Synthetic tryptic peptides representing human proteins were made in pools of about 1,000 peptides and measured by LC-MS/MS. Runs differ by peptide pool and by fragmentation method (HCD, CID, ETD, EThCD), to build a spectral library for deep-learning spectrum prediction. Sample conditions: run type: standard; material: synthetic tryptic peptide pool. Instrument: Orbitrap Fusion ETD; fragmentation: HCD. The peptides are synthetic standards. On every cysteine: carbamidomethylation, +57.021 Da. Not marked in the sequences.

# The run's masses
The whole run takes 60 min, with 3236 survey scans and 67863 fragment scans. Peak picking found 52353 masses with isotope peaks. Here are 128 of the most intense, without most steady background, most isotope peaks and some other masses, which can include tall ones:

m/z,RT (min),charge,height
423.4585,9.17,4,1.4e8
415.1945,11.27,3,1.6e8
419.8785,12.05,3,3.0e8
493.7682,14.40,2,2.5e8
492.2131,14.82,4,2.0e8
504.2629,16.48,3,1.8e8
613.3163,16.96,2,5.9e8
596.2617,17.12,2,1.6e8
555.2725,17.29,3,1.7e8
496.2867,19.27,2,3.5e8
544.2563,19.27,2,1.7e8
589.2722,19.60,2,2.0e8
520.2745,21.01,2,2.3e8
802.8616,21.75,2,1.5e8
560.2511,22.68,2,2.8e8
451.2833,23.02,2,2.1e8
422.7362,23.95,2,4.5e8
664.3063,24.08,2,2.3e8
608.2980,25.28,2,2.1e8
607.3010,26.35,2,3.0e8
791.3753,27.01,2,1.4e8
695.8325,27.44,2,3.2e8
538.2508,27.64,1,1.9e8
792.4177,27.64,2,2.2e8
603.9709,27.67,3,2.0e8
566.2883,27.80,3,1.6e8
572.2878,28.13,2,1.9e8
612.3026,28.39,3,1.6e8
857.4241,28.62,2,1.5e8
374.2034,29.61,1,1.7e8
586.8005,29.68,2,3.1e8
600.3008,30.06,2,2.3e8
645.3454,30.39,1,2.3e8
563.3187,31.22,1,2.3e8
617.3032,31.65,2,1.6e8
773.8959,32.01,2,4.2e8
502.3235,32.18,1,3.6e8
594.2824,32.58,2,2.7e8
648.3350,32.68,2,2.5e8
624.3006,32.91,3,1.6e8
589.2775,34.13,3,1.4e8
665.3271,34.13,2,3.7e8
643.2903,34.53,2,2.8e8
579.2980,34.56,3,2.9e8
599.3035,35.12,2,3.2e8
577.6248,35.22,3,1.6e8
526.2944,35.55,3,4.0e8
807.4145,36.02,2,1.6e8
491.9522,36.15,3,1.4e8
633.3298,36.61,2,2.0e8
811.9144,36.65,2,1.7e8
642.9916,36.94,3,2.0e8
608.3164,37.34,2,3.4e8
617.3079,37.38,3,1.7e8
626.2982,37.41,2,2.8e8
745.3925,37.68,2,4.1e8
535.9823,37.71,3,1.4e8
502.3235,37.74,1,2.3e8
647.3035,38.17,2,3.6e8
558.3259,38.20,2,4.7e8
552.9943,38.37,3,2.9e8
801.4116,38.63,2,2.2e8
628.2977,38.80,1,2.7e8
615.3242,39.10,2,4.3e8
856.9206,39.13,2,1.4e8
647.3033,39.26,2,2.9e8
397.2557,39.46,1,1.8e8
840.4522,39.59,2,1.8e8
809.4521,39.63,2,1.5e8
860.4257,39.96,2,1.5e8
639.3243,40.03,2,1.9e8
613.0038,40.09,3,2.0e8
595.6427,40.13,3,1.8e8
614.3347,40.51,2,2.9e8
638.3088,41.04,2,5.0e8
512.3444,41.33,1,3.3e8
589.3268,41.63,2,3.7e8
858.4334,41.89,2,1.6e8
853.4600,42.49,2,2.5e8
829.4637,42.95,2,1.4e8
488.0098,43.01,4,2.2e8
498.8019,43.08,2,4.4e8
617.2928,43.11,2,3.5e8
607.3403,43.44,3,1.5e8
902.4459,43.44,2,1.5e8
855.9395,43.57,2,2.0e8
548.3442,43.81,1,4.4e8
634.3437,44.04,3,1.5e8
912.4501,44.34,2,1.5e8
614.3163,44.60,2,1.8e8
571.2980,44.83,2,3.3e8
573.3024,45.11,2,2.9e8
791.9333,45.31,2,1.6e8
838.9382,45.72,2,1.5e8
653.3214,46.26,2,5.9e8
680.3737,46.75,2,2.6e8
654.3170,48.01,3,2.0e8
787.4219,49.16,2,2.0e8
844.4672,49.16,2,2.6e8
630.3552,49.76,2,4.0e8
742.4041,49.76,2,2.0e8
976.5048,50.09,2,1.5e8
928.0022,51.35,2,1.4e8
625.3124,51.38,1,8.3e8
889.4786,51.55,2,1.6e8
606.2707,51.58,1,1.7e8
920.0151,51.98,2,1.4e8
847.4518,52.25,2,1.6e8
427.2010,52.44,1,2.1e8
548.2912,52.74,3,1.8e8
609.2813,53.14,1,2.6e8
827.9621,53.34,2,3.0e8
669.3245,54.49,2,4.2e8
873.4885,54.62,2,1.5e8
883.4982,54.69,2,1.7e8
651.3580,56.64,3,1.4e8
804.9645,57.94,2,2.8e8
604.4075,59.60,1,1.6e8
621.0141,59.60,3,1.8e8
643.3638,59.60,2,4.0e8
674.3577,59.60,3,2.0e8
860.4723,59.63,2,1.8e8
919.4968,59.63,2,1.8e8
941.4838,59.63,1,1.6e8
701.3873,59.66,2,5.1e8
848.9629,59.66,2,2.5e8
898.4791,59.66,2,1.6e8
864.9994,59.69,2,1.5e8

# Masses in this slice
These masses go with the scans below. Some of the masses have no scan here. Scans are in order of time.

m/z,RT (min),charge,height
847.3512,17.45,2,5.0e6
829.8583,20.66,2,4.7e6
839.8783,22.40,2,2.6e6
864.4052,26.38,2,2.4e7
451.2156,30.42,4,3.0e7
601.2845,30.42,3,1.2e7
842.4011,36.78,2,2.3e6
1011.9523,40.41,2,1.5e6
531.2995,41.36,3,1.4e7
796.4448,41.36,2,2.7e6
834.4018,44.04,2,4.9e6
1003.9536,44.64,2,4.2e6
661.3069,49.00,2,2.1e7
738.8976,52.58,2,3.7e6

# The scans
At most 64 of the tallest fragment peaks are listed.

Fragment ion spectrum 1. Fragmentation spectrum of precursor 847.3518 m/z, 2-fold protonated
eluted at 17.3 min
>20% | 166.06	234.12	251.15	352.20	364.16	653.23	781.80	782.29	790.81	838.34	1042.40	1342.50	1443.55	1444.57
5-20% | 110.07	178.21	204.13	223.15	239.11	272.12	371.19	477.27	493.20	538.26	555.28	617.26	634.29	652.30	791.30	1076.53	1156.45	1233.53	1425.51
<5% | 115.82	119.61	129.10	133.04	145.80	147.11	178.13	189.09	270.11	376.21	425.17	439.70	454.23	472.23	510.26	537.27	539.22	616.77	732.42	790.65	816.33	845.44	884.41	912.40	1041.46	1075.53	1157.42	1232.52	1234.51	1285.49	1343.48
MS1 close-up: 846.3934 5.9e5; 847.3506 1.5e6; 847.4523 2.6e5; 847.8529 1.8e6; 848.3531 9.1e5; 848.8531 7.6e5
Marked peaks: -
Proposed sequence: no peptide assigned

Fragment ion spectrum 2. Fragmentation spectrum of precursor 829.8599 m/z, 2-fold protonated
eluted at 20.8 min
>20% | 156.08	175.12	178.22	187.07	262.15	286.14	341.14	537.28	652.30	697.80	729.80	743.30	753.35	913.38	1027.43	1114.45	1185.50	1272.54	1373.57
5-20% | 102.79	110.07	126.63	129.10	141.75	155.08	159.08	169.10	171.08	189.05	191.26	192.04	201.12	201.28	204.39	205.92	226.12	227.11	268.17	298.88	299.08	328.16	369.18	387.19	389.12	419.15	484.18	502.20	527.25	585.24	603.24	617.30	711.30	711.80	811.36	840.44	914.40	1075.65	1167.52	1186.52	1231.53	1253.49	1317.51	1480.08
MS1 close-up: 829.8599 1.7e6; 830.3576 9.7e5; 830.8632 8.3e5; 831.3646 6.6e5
Marked peaks: 175.12 (y1), 262.15 (y2), 537.28 (y4), 652.30 (y5), 753.35 (y6), 913.38 (y7), 1027.43 (y8), 1114.45 (y9), 1185.50 (y10), 1272.54 (y11), 1373.57 (y12), 187.07 (b2), 286.14 (b3), 387.19 (b4), 369.18 (b4-H2O), 159.08 (a2), 201.12 (int VT), 914.40 (y7 M+1), 1186.52 (y10 M+1)
Proposed sequence: GEVTSASNCTDFQSR
Estimated probability: 99%
Other candidates: -

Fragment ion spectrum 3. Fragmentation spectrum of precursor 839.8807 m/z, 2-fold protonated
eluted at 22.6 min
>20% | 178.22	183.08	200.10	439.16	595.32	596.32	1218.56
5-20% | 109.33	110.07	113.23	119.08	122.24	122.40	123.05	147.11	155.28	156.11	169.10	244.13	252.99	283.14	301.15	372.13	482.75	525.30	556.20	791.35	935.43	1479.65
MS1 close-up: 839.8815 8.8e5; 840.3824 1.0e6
Marked peaks: -
Proposed sequence: unknown

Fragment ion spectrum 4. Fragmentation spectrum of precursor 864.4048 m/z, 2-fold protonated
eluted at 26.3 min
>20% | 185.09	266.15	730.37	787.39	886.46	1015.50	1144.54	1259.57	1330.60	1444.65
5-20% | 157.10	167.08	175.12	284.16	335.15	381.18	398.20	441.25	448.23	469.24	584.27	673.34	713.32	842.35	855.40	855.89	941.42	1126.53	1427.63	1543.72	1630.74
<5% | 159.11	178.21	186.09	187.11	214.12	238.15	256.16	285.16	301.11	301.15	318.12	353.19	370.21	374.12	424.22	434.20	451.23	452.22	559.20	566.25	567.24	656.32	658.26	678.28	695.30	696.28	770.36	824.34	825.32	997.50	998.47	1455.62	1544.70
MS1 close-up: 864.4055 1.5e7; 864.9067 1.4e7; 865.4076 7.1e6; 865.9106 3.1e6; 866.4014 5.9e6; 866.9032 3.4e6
Marked peaks: 175.12 (y1), 335.15 (y2), 448.23 (y3), 673.34 (y5), 730.37 (y6), 787.39 (y7), 886.46 (y8), 1015.50 (y9), 1144.54 (y10), 1259.57 (y11), 1330.60 (y12), 1444.65 (y13), 1543.72 (y14), 1630.74 (y15), 185.09 (b2), 284.16 (b3), 398.20 (b4), 469.24 (b5), 584.27 (b6), 842.35 (b8), 941.42 (b9), 318.12 (y2-NH3), 656.32 (y5-NH3), 770.36 (y7-NH3), 1126.53 (y10-H2O), 1427.63 (y13-NH3), 167.08 (b2-H2O), 266.15 (b3-H2O), 381.18 (b4-NH3), 451.23 (b5-H2O), 452.22 (b5-NH3), 566.25 (b6-H2O), 567.24 (b6-NH3), 695.30 (b7-H2O), 696.28 (b7-NH3), 824.34 (b8-H2O), 825.32 (b8-NH3), 157.10 (a2), 256.16 (a3), 370.21 (a4), 441.25 (a5), 855.40 (prec-H2O²⁺), 855.89 (prec-NH3²⁺), 159.11 (int SV-CO), 186.09 (int NA), 187.11 (int SV), 214.12 (int VN), 285.16 (int VNA), 301.11 (int NAD), 301.15 (int SVN), 374.12 (int DEE), 1544.70 (y14 M+1)
Proposed sequence: PSVNADEEVGGPQICR
Estimated probability: 99%
Other candidates: -

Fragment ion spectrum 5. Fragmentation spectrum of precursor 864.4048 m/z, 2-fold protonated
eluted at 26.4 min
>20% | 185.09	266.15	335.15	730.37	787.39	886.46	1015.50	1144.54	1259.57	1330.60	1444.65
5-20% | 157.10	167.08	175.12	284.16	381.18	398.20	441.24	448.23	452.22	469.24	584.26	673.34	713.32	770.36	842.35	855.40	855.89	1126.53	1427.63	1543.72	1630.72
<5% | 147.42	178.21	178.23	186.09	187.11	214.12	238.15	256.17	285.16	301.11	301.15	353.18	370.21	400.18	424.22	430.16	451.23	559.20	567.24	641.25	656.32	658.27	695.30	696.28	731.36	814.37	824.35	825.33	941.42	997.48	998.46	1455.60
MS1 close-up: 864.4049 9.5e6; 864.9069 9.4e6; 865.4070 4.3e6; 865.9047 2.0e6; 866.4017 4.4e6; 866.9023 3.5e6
Same precursor as scan 4 and at about the same time. Shared peaks include scan 4's y7, y8, y9, y10, y11, y12, y13 and y14.
Marked peaks: 175.12 (y1), 335.15 (y2), 448.23 (y3), 673.34 (y5), 730.37 (y6), 787.39 (y7), 886.46 (y8), 1015.50 (y9), 1144.54 (y10), 1259.57 (y11), 1330.60 (y12), 1444.65 (y13), 1543.72 (y14), 185.09 (b2), 284.16 (b3), 398.20 (b4), 469.24 (b5), 584.26 (b6), 713.32 (b7), 842.35 (b8), 941.42 (b9), 656.32 (y5-NH3), 770.36 (y7-NH3), 997.48 (y9-H2O), 1126.53 (y10-H2O), 1427.63 (y13-NH3), 167.08 (b2-H2O), 266.15 (b3-H2O), 381.18 (b4-NH3), 451.23 (b5-H2O), 452.22 (b5-NH3), 567.24 (b6-NH3), 695.30 (b7-H2O), 696.28 (b7-NH3), 824.35 (b8-H2O), 825.33 (b8-NH3), 157.10 (a2), 256.17 (a3), 370.21 (a4), 441.24 (a5), 855.40 (prec-H2O²⁺), 855.89 (prec-NH3²⁺), 186.09 (int NA), 187.11 (int SV), 214.12 (int VN), 285.16 (int VNA), 301.11 (int NAD), 301.15 (int SVN), 400.18 (int VNAD), 430.16 (int NADE), 731.36 (y6 M+1)
Proposed sequence: PSVNADEEVGGPQICR
Estimated probability: 99%
Other candidates: -

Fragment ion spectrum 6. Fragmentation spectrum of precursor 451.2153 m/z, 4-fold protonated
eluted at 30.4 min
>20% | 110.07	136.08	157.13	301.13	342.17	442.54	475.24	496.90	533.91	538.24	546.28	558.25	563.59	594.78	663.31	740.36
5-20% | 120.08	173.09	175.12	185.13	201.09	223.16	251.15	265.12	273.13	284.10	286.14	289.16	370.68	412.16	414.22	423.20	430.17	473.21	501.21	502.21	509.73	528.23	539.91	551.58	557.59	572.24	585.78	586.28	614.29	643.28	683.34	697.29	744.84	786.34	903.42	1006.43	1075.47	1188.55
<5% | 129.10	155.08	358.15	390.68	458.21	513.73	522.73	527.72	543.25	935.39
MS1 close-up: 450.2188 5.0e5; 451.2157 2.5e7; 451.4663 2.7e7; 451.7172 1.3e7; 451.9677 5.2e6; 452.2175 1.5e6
Marked peaks: 175.12 (y1), 289.16 (y2), 475.24 (y3), 546.28 (y4), 683.34 (y5), 342.17 (y5²⁺), 740.36 (y6), 370.68 (y6²⁺), 903.42 (y7), 509.73 (y8²⁺), 1075.47 (y9), 538.24 (y9²⁺), 1188.55 (y10), 594.78 (y10²⁺), 663.31 (y11²⁺), 442.54 (y11³⁺), 744.84 (y12²⁺), 496.90 (y12³⁺), 539.91 (y13³⁺), 563.59 (y14³⁺), 185.13 (b2), 614.29 (b5), 543.25 (b14³⁺), 458.21 (y3-NH3), 501.21 (y8-NH3²⁺), 585.78 (y10-H2O²⁺), 157.13 (a2), 173.09 (int AE-CO), 201.09 (int AE), 223.16 (int HL-CO), 251.15 (int HL), 273.13 (int YH-CO), 286.14 (int LGD), 301.13 (int YH), 358.15 (int YGH), 412.16 (int EYH-H2O), 414.22 (int YHL), 423.20 (int HLGD), 430.17 (int EYH), 110.07 (imm(H)), 136.08 (imm(Y))
Proposed sequence: LAEYHLGDYGHAWNR
Estimated probability: 99%
Other candidates: -

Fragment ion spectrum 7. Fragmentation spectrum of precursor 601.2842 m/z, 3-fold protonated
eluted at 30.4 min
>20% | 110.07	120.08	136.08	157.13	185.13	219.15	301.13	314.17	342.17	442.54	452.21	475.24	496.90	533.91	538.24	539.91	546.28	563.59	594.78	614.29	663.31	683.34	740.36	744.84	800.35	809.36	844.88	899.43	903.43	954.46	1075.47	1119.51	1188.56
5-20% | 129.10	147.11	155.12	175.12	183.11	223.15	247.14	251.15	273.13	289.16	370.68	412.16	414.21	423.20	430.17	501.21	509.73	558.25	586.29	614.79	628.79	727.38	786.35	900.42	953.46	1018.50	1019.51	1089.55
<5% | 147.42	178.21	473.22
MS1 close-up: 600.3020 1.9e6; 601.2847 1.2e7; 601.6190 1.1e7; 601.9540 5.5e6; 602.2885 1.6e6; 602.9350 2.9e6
Same neutral mass as scan 6, in a different charge state and at about the same time. The peaks in common include that scan's y9²⁺, y10, y10²⁺, y11²⁺, y12²⁺, y12³⁺, y13³⁺ and y14³⁺.
Marked peaks: 175.12 (y1), 289.16 (y2), 475.24 (y3), 546.28 (y4), 683.34 (y5), 342.17 (y5²⁺), 740.36 (y6), 370.68 (y6²⁺), 903.43 (y7), 452.21 (y7²⁺), 509.73 (y8²⁺), 1075.47 (y9), 538.24 (y9²⁺), 1188.56 (y10), 594.78 (y10²⁺), 663.31 (y11²⁺), 744.84 (y12²⁺), 496.90 (y12³⁺), 809.36 (y13²⁺), 539.91 (y13³⁺), 844.88 (y14²⁺), 563.59 (y14³⁺), 185.13 (b2), 314.17 (b3), 614.29 (b5), 727.38 (b6), 899.43 (b8), 1119.51 (b10), 628.79 (b11²⁺), 501.21 (y8-NH3²⁺), 800.35 (y13-H2O²⁺), 157.13 (a2), 586.29 (a5), 223.15 (int HL-CO), 251.15 (int HL), 273.13 (int YH-CO), 301.13 (int YH), 412.16 (int EYH-H2O), 414.21 (int YHL), 423.20 (int HLGD), 430.17 (int EYH), 110.07 (imm(H)), 136.08 (imm(Y)), 900.42 (b8 M+1)
Proposed sequence: LAEYHLGDYGHAWNR
Estimated probability: 99%
Other candidates: -

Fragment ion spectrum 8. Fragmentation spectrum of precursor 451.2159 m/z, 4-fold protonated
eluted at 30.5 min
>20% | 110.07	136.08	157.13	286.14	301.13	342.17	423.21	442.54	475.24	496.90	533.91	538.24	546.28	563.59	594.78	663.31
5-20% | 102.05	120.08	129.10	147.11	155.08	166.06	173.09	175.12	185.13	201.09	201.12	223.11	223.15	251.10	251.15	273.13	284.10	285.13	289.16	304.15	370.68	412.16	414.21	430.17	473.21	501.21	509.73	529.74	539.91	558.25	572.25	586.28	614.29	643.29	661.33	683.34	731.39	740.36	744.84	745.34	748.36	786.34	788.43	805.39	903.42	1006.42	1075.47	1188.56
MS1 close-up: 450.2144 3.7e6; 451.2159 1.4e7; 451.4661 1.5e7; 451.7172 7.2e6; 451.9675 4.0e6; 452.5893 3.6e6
The same precursor as scan 6 and at about the same time. Recurring here: scan 6's y10, y10²⁺, y11²⁺, y11³⁺, y12²⁺, y12³⁺, y13³⁺ and y14³⁺.
Marked peaks: 175.12 (y1), 289.16 (y2), 475.24 (y3), 546.28 (y4), 683.34 (y5), 342.17 (y5²⁺), 740.36 (y6), 370.68 (y6²⁺), 903.42 (y7), 509.73 (y8²⁺), 1075.47 (y9), 538.24 (y9²⁺), 1188.56 (y10), 594.78 (y10²⁺), 663.31 (y11²⁺), 442.54 (y11³⁺), 744.84 (y12²⁺), 496.90 (y12³⁺), 539.91 (y13³⁺), 563.59 (y14³⁺), 185.13 (b2), 614.29 (b5), 157.13 (a2), 173.09 (int AE-CO), 201.09 (int AE), 223.15 (int HL-CO), 251.15 (int HL), 273.13 (int YH-CO), 286.14 (int LGD), 301.13 (int YH), 412.16 (int EYH-H2O), 414.21 (int YHL), 430.17 (int EYH), 501.21 (int AEYH), 102.05 (imm(E)), 110.07 (imm(H)), 136.08 (imm(Y)), 745.34 (y12²⁺ M+1)
Proposed sequence: LAEYHLGDYGHAWNR
Estimated probability: 99%
Other candidates: -

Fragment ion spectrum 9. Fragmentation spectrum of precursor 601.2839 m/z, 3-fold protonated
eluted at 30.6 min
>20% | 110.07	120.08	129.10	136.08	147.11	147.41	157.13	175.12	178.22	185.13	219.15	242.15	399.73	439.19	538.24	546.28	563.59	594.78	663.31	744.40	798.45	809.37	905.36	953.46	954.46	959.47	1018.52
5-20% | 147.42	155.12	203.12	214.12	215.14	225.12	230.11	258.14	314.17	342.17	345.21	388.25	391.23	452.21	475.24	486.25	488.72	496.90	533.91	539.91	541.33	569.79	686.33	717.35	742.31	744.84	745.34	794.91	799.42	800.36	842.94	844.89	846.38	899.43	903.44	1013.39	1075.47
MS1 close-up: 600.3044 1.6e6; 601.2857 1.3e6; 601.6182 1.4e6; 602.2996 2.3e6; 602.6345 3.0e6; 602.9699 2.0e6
Same precursor as scan 7 and at about the same time. Shared peaks include scan 7's y10²⁺, y11²⁺, y12²⁺, y12³⁺, y13²⁺, y13³⁺, y14²⁺ and y14³⁺.
Marked peaks: 175.12 (y1), 475.24 (y3), 546.28 (y4), 342.17 (y5²⁺), 903.44 (y7), 452.21 (y7²⁺), 1075.47 (y9), 538.24 (y9²⁺), 594.78 (y10²⁺), 663.31 (y11²⁺), 744.84 (y12²⁺), 496.90 (y12³⁺), 809.37 (y13²⁺), 539.91 (y13³⁺), 844.89 (y14²⁺), 563.59 (y14³⁺), 185.13 (b2), 314.17 (b3), 899.43 (b8), 800.36 (y13-H2O²⁺), 157.13 (a2), 110.07 (imm(H)), 136.08 (imm(Y)), 745.34 (y12²⁺ M+1)
Proposed sequence: LAEYHLGDYGHAWNR
Estimated probability: 99%
Other candidates: -

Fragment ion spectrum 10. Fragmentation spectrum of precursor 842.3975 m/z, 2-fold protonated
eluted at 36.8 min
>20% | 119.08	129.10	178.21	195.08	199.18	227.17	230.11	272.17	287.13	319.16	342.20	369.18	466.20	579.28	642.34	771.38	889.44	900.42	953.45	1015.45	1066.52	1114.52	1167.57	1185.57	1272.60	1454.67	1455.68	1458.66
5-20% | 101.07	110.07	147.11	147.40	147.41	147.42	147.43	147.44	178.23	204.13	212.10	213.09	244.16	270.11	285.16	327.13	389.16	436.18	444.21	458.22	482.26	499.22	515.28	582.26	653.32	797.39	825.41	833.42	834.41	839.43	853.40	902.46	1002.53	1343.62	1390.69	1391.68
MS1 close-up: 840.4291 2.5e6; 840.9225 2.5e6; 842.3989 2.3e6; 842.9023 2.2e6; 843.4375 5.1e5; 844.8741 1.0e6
Marked peaks: 147.11 (y1), 204.13 (y2), 319.16 (y3), 466.20 (y4), 579.28 (y5), 953.45 (y8), 1066.52 (y9), 1167.57 (y10), 1454.67 (y13), 230.11 (b2), 287.13 (b3), 129.10 (y1-H2O), 515.28 (y5-CH4SO), 889.44 (y8-CH4SO), 1002.53 (y9-CH4SO), 1390.69 (y13-CH4SO), 212.10 (b2-H2O), 213.09 (b2-NH3), 270.11 (b3-NH3), 499.22 (b5-H2O), 389.16 (int GTET), 101.07 (imm(Q)), 1391.68 (y13-CH4SO M+1), 1455.68 (y13 M+1)
Proposed sequence: TQGTETITCILM(ox)DGK
Estimated probability: 99%
Other candidates: -

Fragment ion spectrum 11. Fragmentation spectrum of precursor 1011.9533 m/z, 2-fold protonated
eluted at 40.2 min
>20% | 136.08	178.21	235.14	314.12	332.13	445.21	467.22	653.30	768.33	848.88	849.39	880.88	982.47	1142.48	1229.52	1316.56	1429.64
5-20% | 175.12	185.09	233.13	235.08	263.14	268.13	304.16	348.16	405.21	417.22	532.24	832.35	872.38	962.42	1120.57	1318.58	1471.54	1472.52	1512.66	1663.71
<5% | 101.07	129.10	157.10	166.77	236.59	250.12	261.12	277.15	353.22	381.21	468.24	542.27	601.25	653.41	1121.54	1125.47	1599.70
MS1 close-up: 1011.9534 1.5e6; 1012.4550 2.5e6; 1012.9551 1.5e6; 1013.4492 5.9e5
Marked peaks: 175.12 (y1), 304.16 (y2), 467.22 (y3), 653.30 (y4), 768.33 (y5), 982.47 (y7), 1229.52 (y9), 1316.56 (y10), 1429.64 (y11), 1663.71 (y13), 832.35 (y13²⁺), 880.88 (y14²⁺), 962.42 (y15²⁺), 263.14 (b2), 1142.48 (b10), 1125.47 (y8-NH3), 1599.70 (y13-CH4SO), 848.88 (y14-CH4SO²⁺), 872.38 (y14-NH3²⁺), 235.14 (a2), 157.10 (int PS-CO), 185.09 (int PS), 233.13 (int YP-CO), 235.08 (int SM(ox)), 261.12 (int YP), 314.12 (int PSM(ox)-H2O), 332.13 (int PSM(ox)), 348.16 (int YPS), 445.21 (int PSM(ox)I), 532.24 (int PSM(ox)IS), 136.08 (imm(Y)), 468.24 (y3 M+1), 849.39 (y14-CH4SO²⁺ M+1)
Proposed sequence: VYPSM(ox)ISSCTIDWYER
Estimated probability: 99%
Other candidates: -

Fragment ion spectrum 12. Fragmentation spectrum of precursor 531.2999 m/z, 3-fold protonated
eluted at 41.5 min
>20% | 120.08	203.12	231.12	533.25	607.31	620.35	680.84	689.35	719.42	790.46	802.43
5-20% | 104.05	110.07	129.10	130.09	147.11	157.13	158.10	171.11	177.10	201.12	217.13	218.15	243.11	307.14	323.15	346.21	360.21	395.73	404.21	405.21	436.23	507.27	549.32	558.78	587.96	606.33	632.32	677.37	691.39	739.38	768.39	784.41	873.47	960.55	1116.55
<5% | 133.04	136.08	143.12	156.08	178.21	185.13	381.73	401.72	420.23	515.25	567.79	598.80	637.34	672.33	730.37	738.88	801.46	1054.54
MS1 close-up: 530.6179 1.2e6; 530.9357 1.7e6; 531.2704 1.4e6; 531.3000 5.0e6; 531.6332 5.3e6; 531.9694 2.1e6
Marked peaks: 147.11 (y1), 218.15 (y2), 404.21 (y4), 533.25 (y5), 632.32 (y6), 689.35 (y7), 802.43 (y8), 401.72 (y8²⁺), 873.47 (y9), 323.15 (b3), 436.23 (b4), 549.32 (b5), 620.35 (b6), 719.42 (b7), 360.21 (b7²⁺), 790.46 (b8), 395.73 (b8²⁺), 960.55 (b10), 129.10 (y1-H2O), 130.09 (y1-NH3), 201.12 (y2-NH3), 515.25 (y5-H2O), 672.33 (y7-NH3), 784.41 (y8-H2O), 143.12 (int AV-CO), 157.13 (int IA-CO), 171.11 (int AV), 185.13 (int IA), 110.07 (imm(H)), 405.21 (y4 M+1)
Proposed sequence: AHNIIAVALGVEGEAK
Estimated probability: 99%
Other candidates: -

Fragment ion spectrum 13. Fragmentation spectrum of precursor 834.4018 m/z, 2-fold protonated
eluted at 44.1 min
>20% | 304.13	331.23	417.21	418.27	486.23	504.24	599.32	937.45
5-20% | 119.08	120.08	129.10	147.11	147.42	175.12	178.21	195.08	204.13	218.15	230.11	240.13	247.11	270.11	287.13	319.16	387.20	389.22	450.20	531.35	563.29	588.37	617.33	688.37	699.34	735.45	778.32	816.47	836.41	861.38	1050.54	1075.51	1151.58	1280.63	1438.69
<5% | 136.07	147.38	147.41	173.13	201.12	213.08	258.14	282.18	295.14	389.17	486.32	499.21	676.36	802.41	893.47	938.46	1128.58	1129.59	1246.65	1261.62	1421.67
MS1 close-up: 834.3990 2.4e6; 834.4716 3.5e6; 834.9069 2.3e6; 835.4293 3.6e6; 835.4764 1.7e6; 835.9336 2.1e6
Compared with scan 10, the neutral mass is about 15.99 Da lighter. Recurring here: scan 10's b2, b3, y1, y2 and y3. Shifted by that mass: that scan's y4 to 450.20, y5 to 563.29, y8 to 937.45, y9 to 1050.54, y10 to 1151.58.
Marked peaks: 147.11 (y1), 204.13 (y2), 319.16 (y3), 450.20 (y4), 563.29 (y5), 676.36 (y6), 836.41 (y7), 937.45 (y8), 1050.54 (y9), 1151.58 (y10), 1280.63 (y11), 1438.69 (y13), 230.11 (b2), 287.13 (b3), 129.10 (y1-H2O), 1421.67 (y13-NH3), 213.08 (b2-NH3), 270.11 (b3-NH3), 499.21 (b5-H2O), 938.46 (y8 M+1)
Proposed sequence: TQGTETITCILMDGK
Estimated probability: 99%
Other candidates: -

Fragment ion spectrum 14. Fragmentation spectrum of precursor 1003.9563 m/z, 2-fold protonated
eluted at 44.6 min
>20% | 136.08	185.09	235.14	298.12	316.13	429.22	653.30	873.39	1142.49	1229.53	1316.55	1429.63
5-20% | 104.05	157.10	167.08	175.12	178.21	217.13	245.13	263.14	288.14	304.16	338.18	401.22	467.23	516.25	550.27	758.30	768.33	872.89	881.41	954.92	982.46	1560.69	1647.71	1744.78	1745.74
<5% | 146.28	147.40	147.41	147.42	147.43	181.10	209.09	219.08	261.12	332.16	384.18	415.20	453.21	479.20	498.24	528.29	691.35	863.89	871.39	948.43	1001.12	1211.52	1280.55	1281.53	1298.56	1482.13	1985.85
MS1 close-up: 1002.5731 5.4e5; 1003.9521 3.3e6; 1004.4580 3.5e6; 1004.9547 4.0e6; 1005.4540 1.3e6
Against scan 11, this peptide measures about 15.99 Da lighter. The peaks in common include scan 11's y2, y3, y4, y5, y7, y9, y10 and y11. Moved by the same mass, divided by the ion's charge: that scan's y13 to 1647.71, y14²⁺ to 872.89.
Marked peaks: 175.12 (y1), 304.16 (y2), 467.23 (y3), 653.30 (y4), 768.33 (y5), 881.41 (y6), 982.46 (y7), 1142.49 (y8), 1229.53 (y9), 1316.55 (y10), 1429.63 (y11), 1560.69 (y12), 1647.71 (y13), 1744.78 (y14), 872.89 (y14²⁺), 263.14 (b2), 691.35 (b6), 1211.52 (y9-H2O), 1298.56 (y10-H2O), 863.89 (y14-H2O²⁺), 245.13 (b2-H2O), 429.22 (b4-H2O), 235.14 (a2), 157.10 (int PS-CO), 167.08 (int PS-H2O), 185.09 (int PS), 219.08 (int SM), 261.12 (int YP), 298.12 (int PSM-H2O), 316.13 (int PSM), 332.16 (int SMI), 479.20 (int WYE), 516.25 (int PSMIS), 104.05 (imm(M)), 136.08 (imm(Y)), 873.39 (y14²⁺ M+1)
Proposed sequence: VYPSMISSCTIDWYER
Estimated probability: 99%
Other candidates: -

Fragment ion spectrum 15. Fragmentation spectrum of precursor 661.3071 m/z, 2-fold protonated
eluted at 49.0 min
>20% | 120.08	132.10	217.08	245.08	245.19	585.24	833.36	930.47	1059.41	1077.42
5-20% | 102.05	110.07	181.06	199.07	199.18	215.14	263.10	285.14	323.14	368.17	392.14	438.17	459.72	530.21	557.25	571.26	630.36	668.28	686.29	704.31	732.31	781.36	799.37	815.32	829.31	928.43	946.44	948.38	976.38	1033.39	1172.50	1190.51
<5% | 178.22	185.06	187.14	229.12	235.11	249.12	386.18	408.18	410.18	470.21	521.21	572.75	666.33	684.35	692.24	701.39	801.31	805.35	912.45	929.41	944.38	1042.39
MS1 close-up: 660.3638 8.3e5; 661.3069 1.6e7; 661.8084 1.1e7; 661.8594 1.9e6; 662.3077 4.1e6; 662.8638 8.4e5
Marked peaks: 132.10 (y1), 245.19 (y2), 630.36 (y5), 701.39 (y6), 930.47 (y8), 245.08 (b2), 392.14 (b3), 829.31 (b7), 976.38 (b8), 1077.42 (b9), 1190.51 (b10), 912.45 (y8-H2O), 1059.41 (b9-H2O), 530.21 (b9-H2O²⁺), 1172.50 (b10-H2O), 217.08 (a2), 801.31 (a7), 948.38 (a8), 187.14 (int TL-CO), 215.14 (int TL), 235.11 (int FD-CO), 249.12 (int FT), 263.10 (int FD), 285.14 (int HF), 323.14 (int NAH), 368.17 (int HFT-H2O), 386.18 (int HFT), 438.17 (int DNAH), 470.21 (int NAHF), 102.05 (imm(E)), 110.07 (imm(H)), 120.08 (imm(F))
Proposed sequence: DEFDNAHFTLL
Estimated probability: 99%
Other candidates: -

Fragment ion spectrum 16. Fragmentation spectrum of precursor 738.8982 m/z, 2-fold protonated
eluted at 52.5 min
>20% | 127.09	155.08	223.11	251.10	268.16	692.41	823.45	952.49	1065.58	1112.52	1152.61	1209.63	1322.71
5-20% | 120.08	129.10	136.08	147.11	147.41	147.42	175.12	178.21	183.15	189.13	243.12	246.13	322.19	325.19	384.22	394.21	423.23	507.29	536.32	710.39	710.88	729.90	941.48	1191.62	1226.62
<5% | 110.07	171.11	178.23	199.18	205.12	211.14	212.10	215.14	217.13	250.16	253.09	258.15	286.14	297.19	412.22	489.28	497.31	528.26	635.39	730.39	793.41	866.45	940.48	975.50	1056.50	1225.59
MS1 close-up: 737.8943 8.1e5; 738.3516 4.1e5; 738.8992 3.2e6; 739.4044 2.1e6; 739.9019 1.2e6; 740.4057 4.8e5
Marked peaks: 175.12 (y1), 322.19 (y2), 423.23 (y3), 536.32 (y4), 635.39 (y5), 692.41 (y6), 823.45 (y7), 952.49 (y8), 1065.58 (y9), 1152.61 (y10), 1209.63 (y11), 1322.71 (y12), 710.39 (y13²⁺), 155.08 (b2), 268.16 (b3), 325.19 (b4), 412.22 (b5), 941.48 (b10), 1191.62 (y11-H2O), 250.16 (b3-H2O), 394.21 (b5-H2O), 507.29 (b6-H2O), 127.09 (a2), 297.19 (a4), 384.22 (a5), 729.90 (prec-H2O²⁺), 730.39 (prec-NH3²⁺), 171.11 (int LG), 183.15 (int PL-CO), 211.14 (int PL), 215.14 (int LT), 258.15 (int LGS), 120.08 (imm(F))
Proposed sequence: GPLGSLEMGVLTFR
Estimated probability: 99%
Other candidates: -

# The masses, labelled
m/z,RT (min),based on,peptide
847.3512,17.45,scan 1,unknown
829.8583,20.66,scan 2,GEVTSASNCTDFQSR
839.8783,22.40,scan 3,unknown
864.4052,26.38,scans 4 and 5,PSVNADEEVGGPQICR
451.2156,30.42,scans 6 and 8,LAEYHLGDYGHAWNR
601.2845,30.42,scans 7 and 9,LAEYHLGDYGHAWNR
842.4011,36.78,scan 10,TQGTETITCILM(ox)DGK
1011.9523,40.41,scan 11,VYPSM(ox)ISSCTIDWYER
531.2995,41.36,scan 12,AHNIIAVALGVEGEAK
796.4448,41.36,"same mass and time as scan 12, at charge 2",AHNIIAVALGVEGEAK
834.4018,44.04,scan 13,TQGTETITCILMDGK
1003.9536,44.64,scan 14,VYPSMISSCTIDWYER
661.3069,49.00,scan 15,DEFDNAHFTLL
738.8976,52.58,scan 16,GPLGSLEMGVLTFR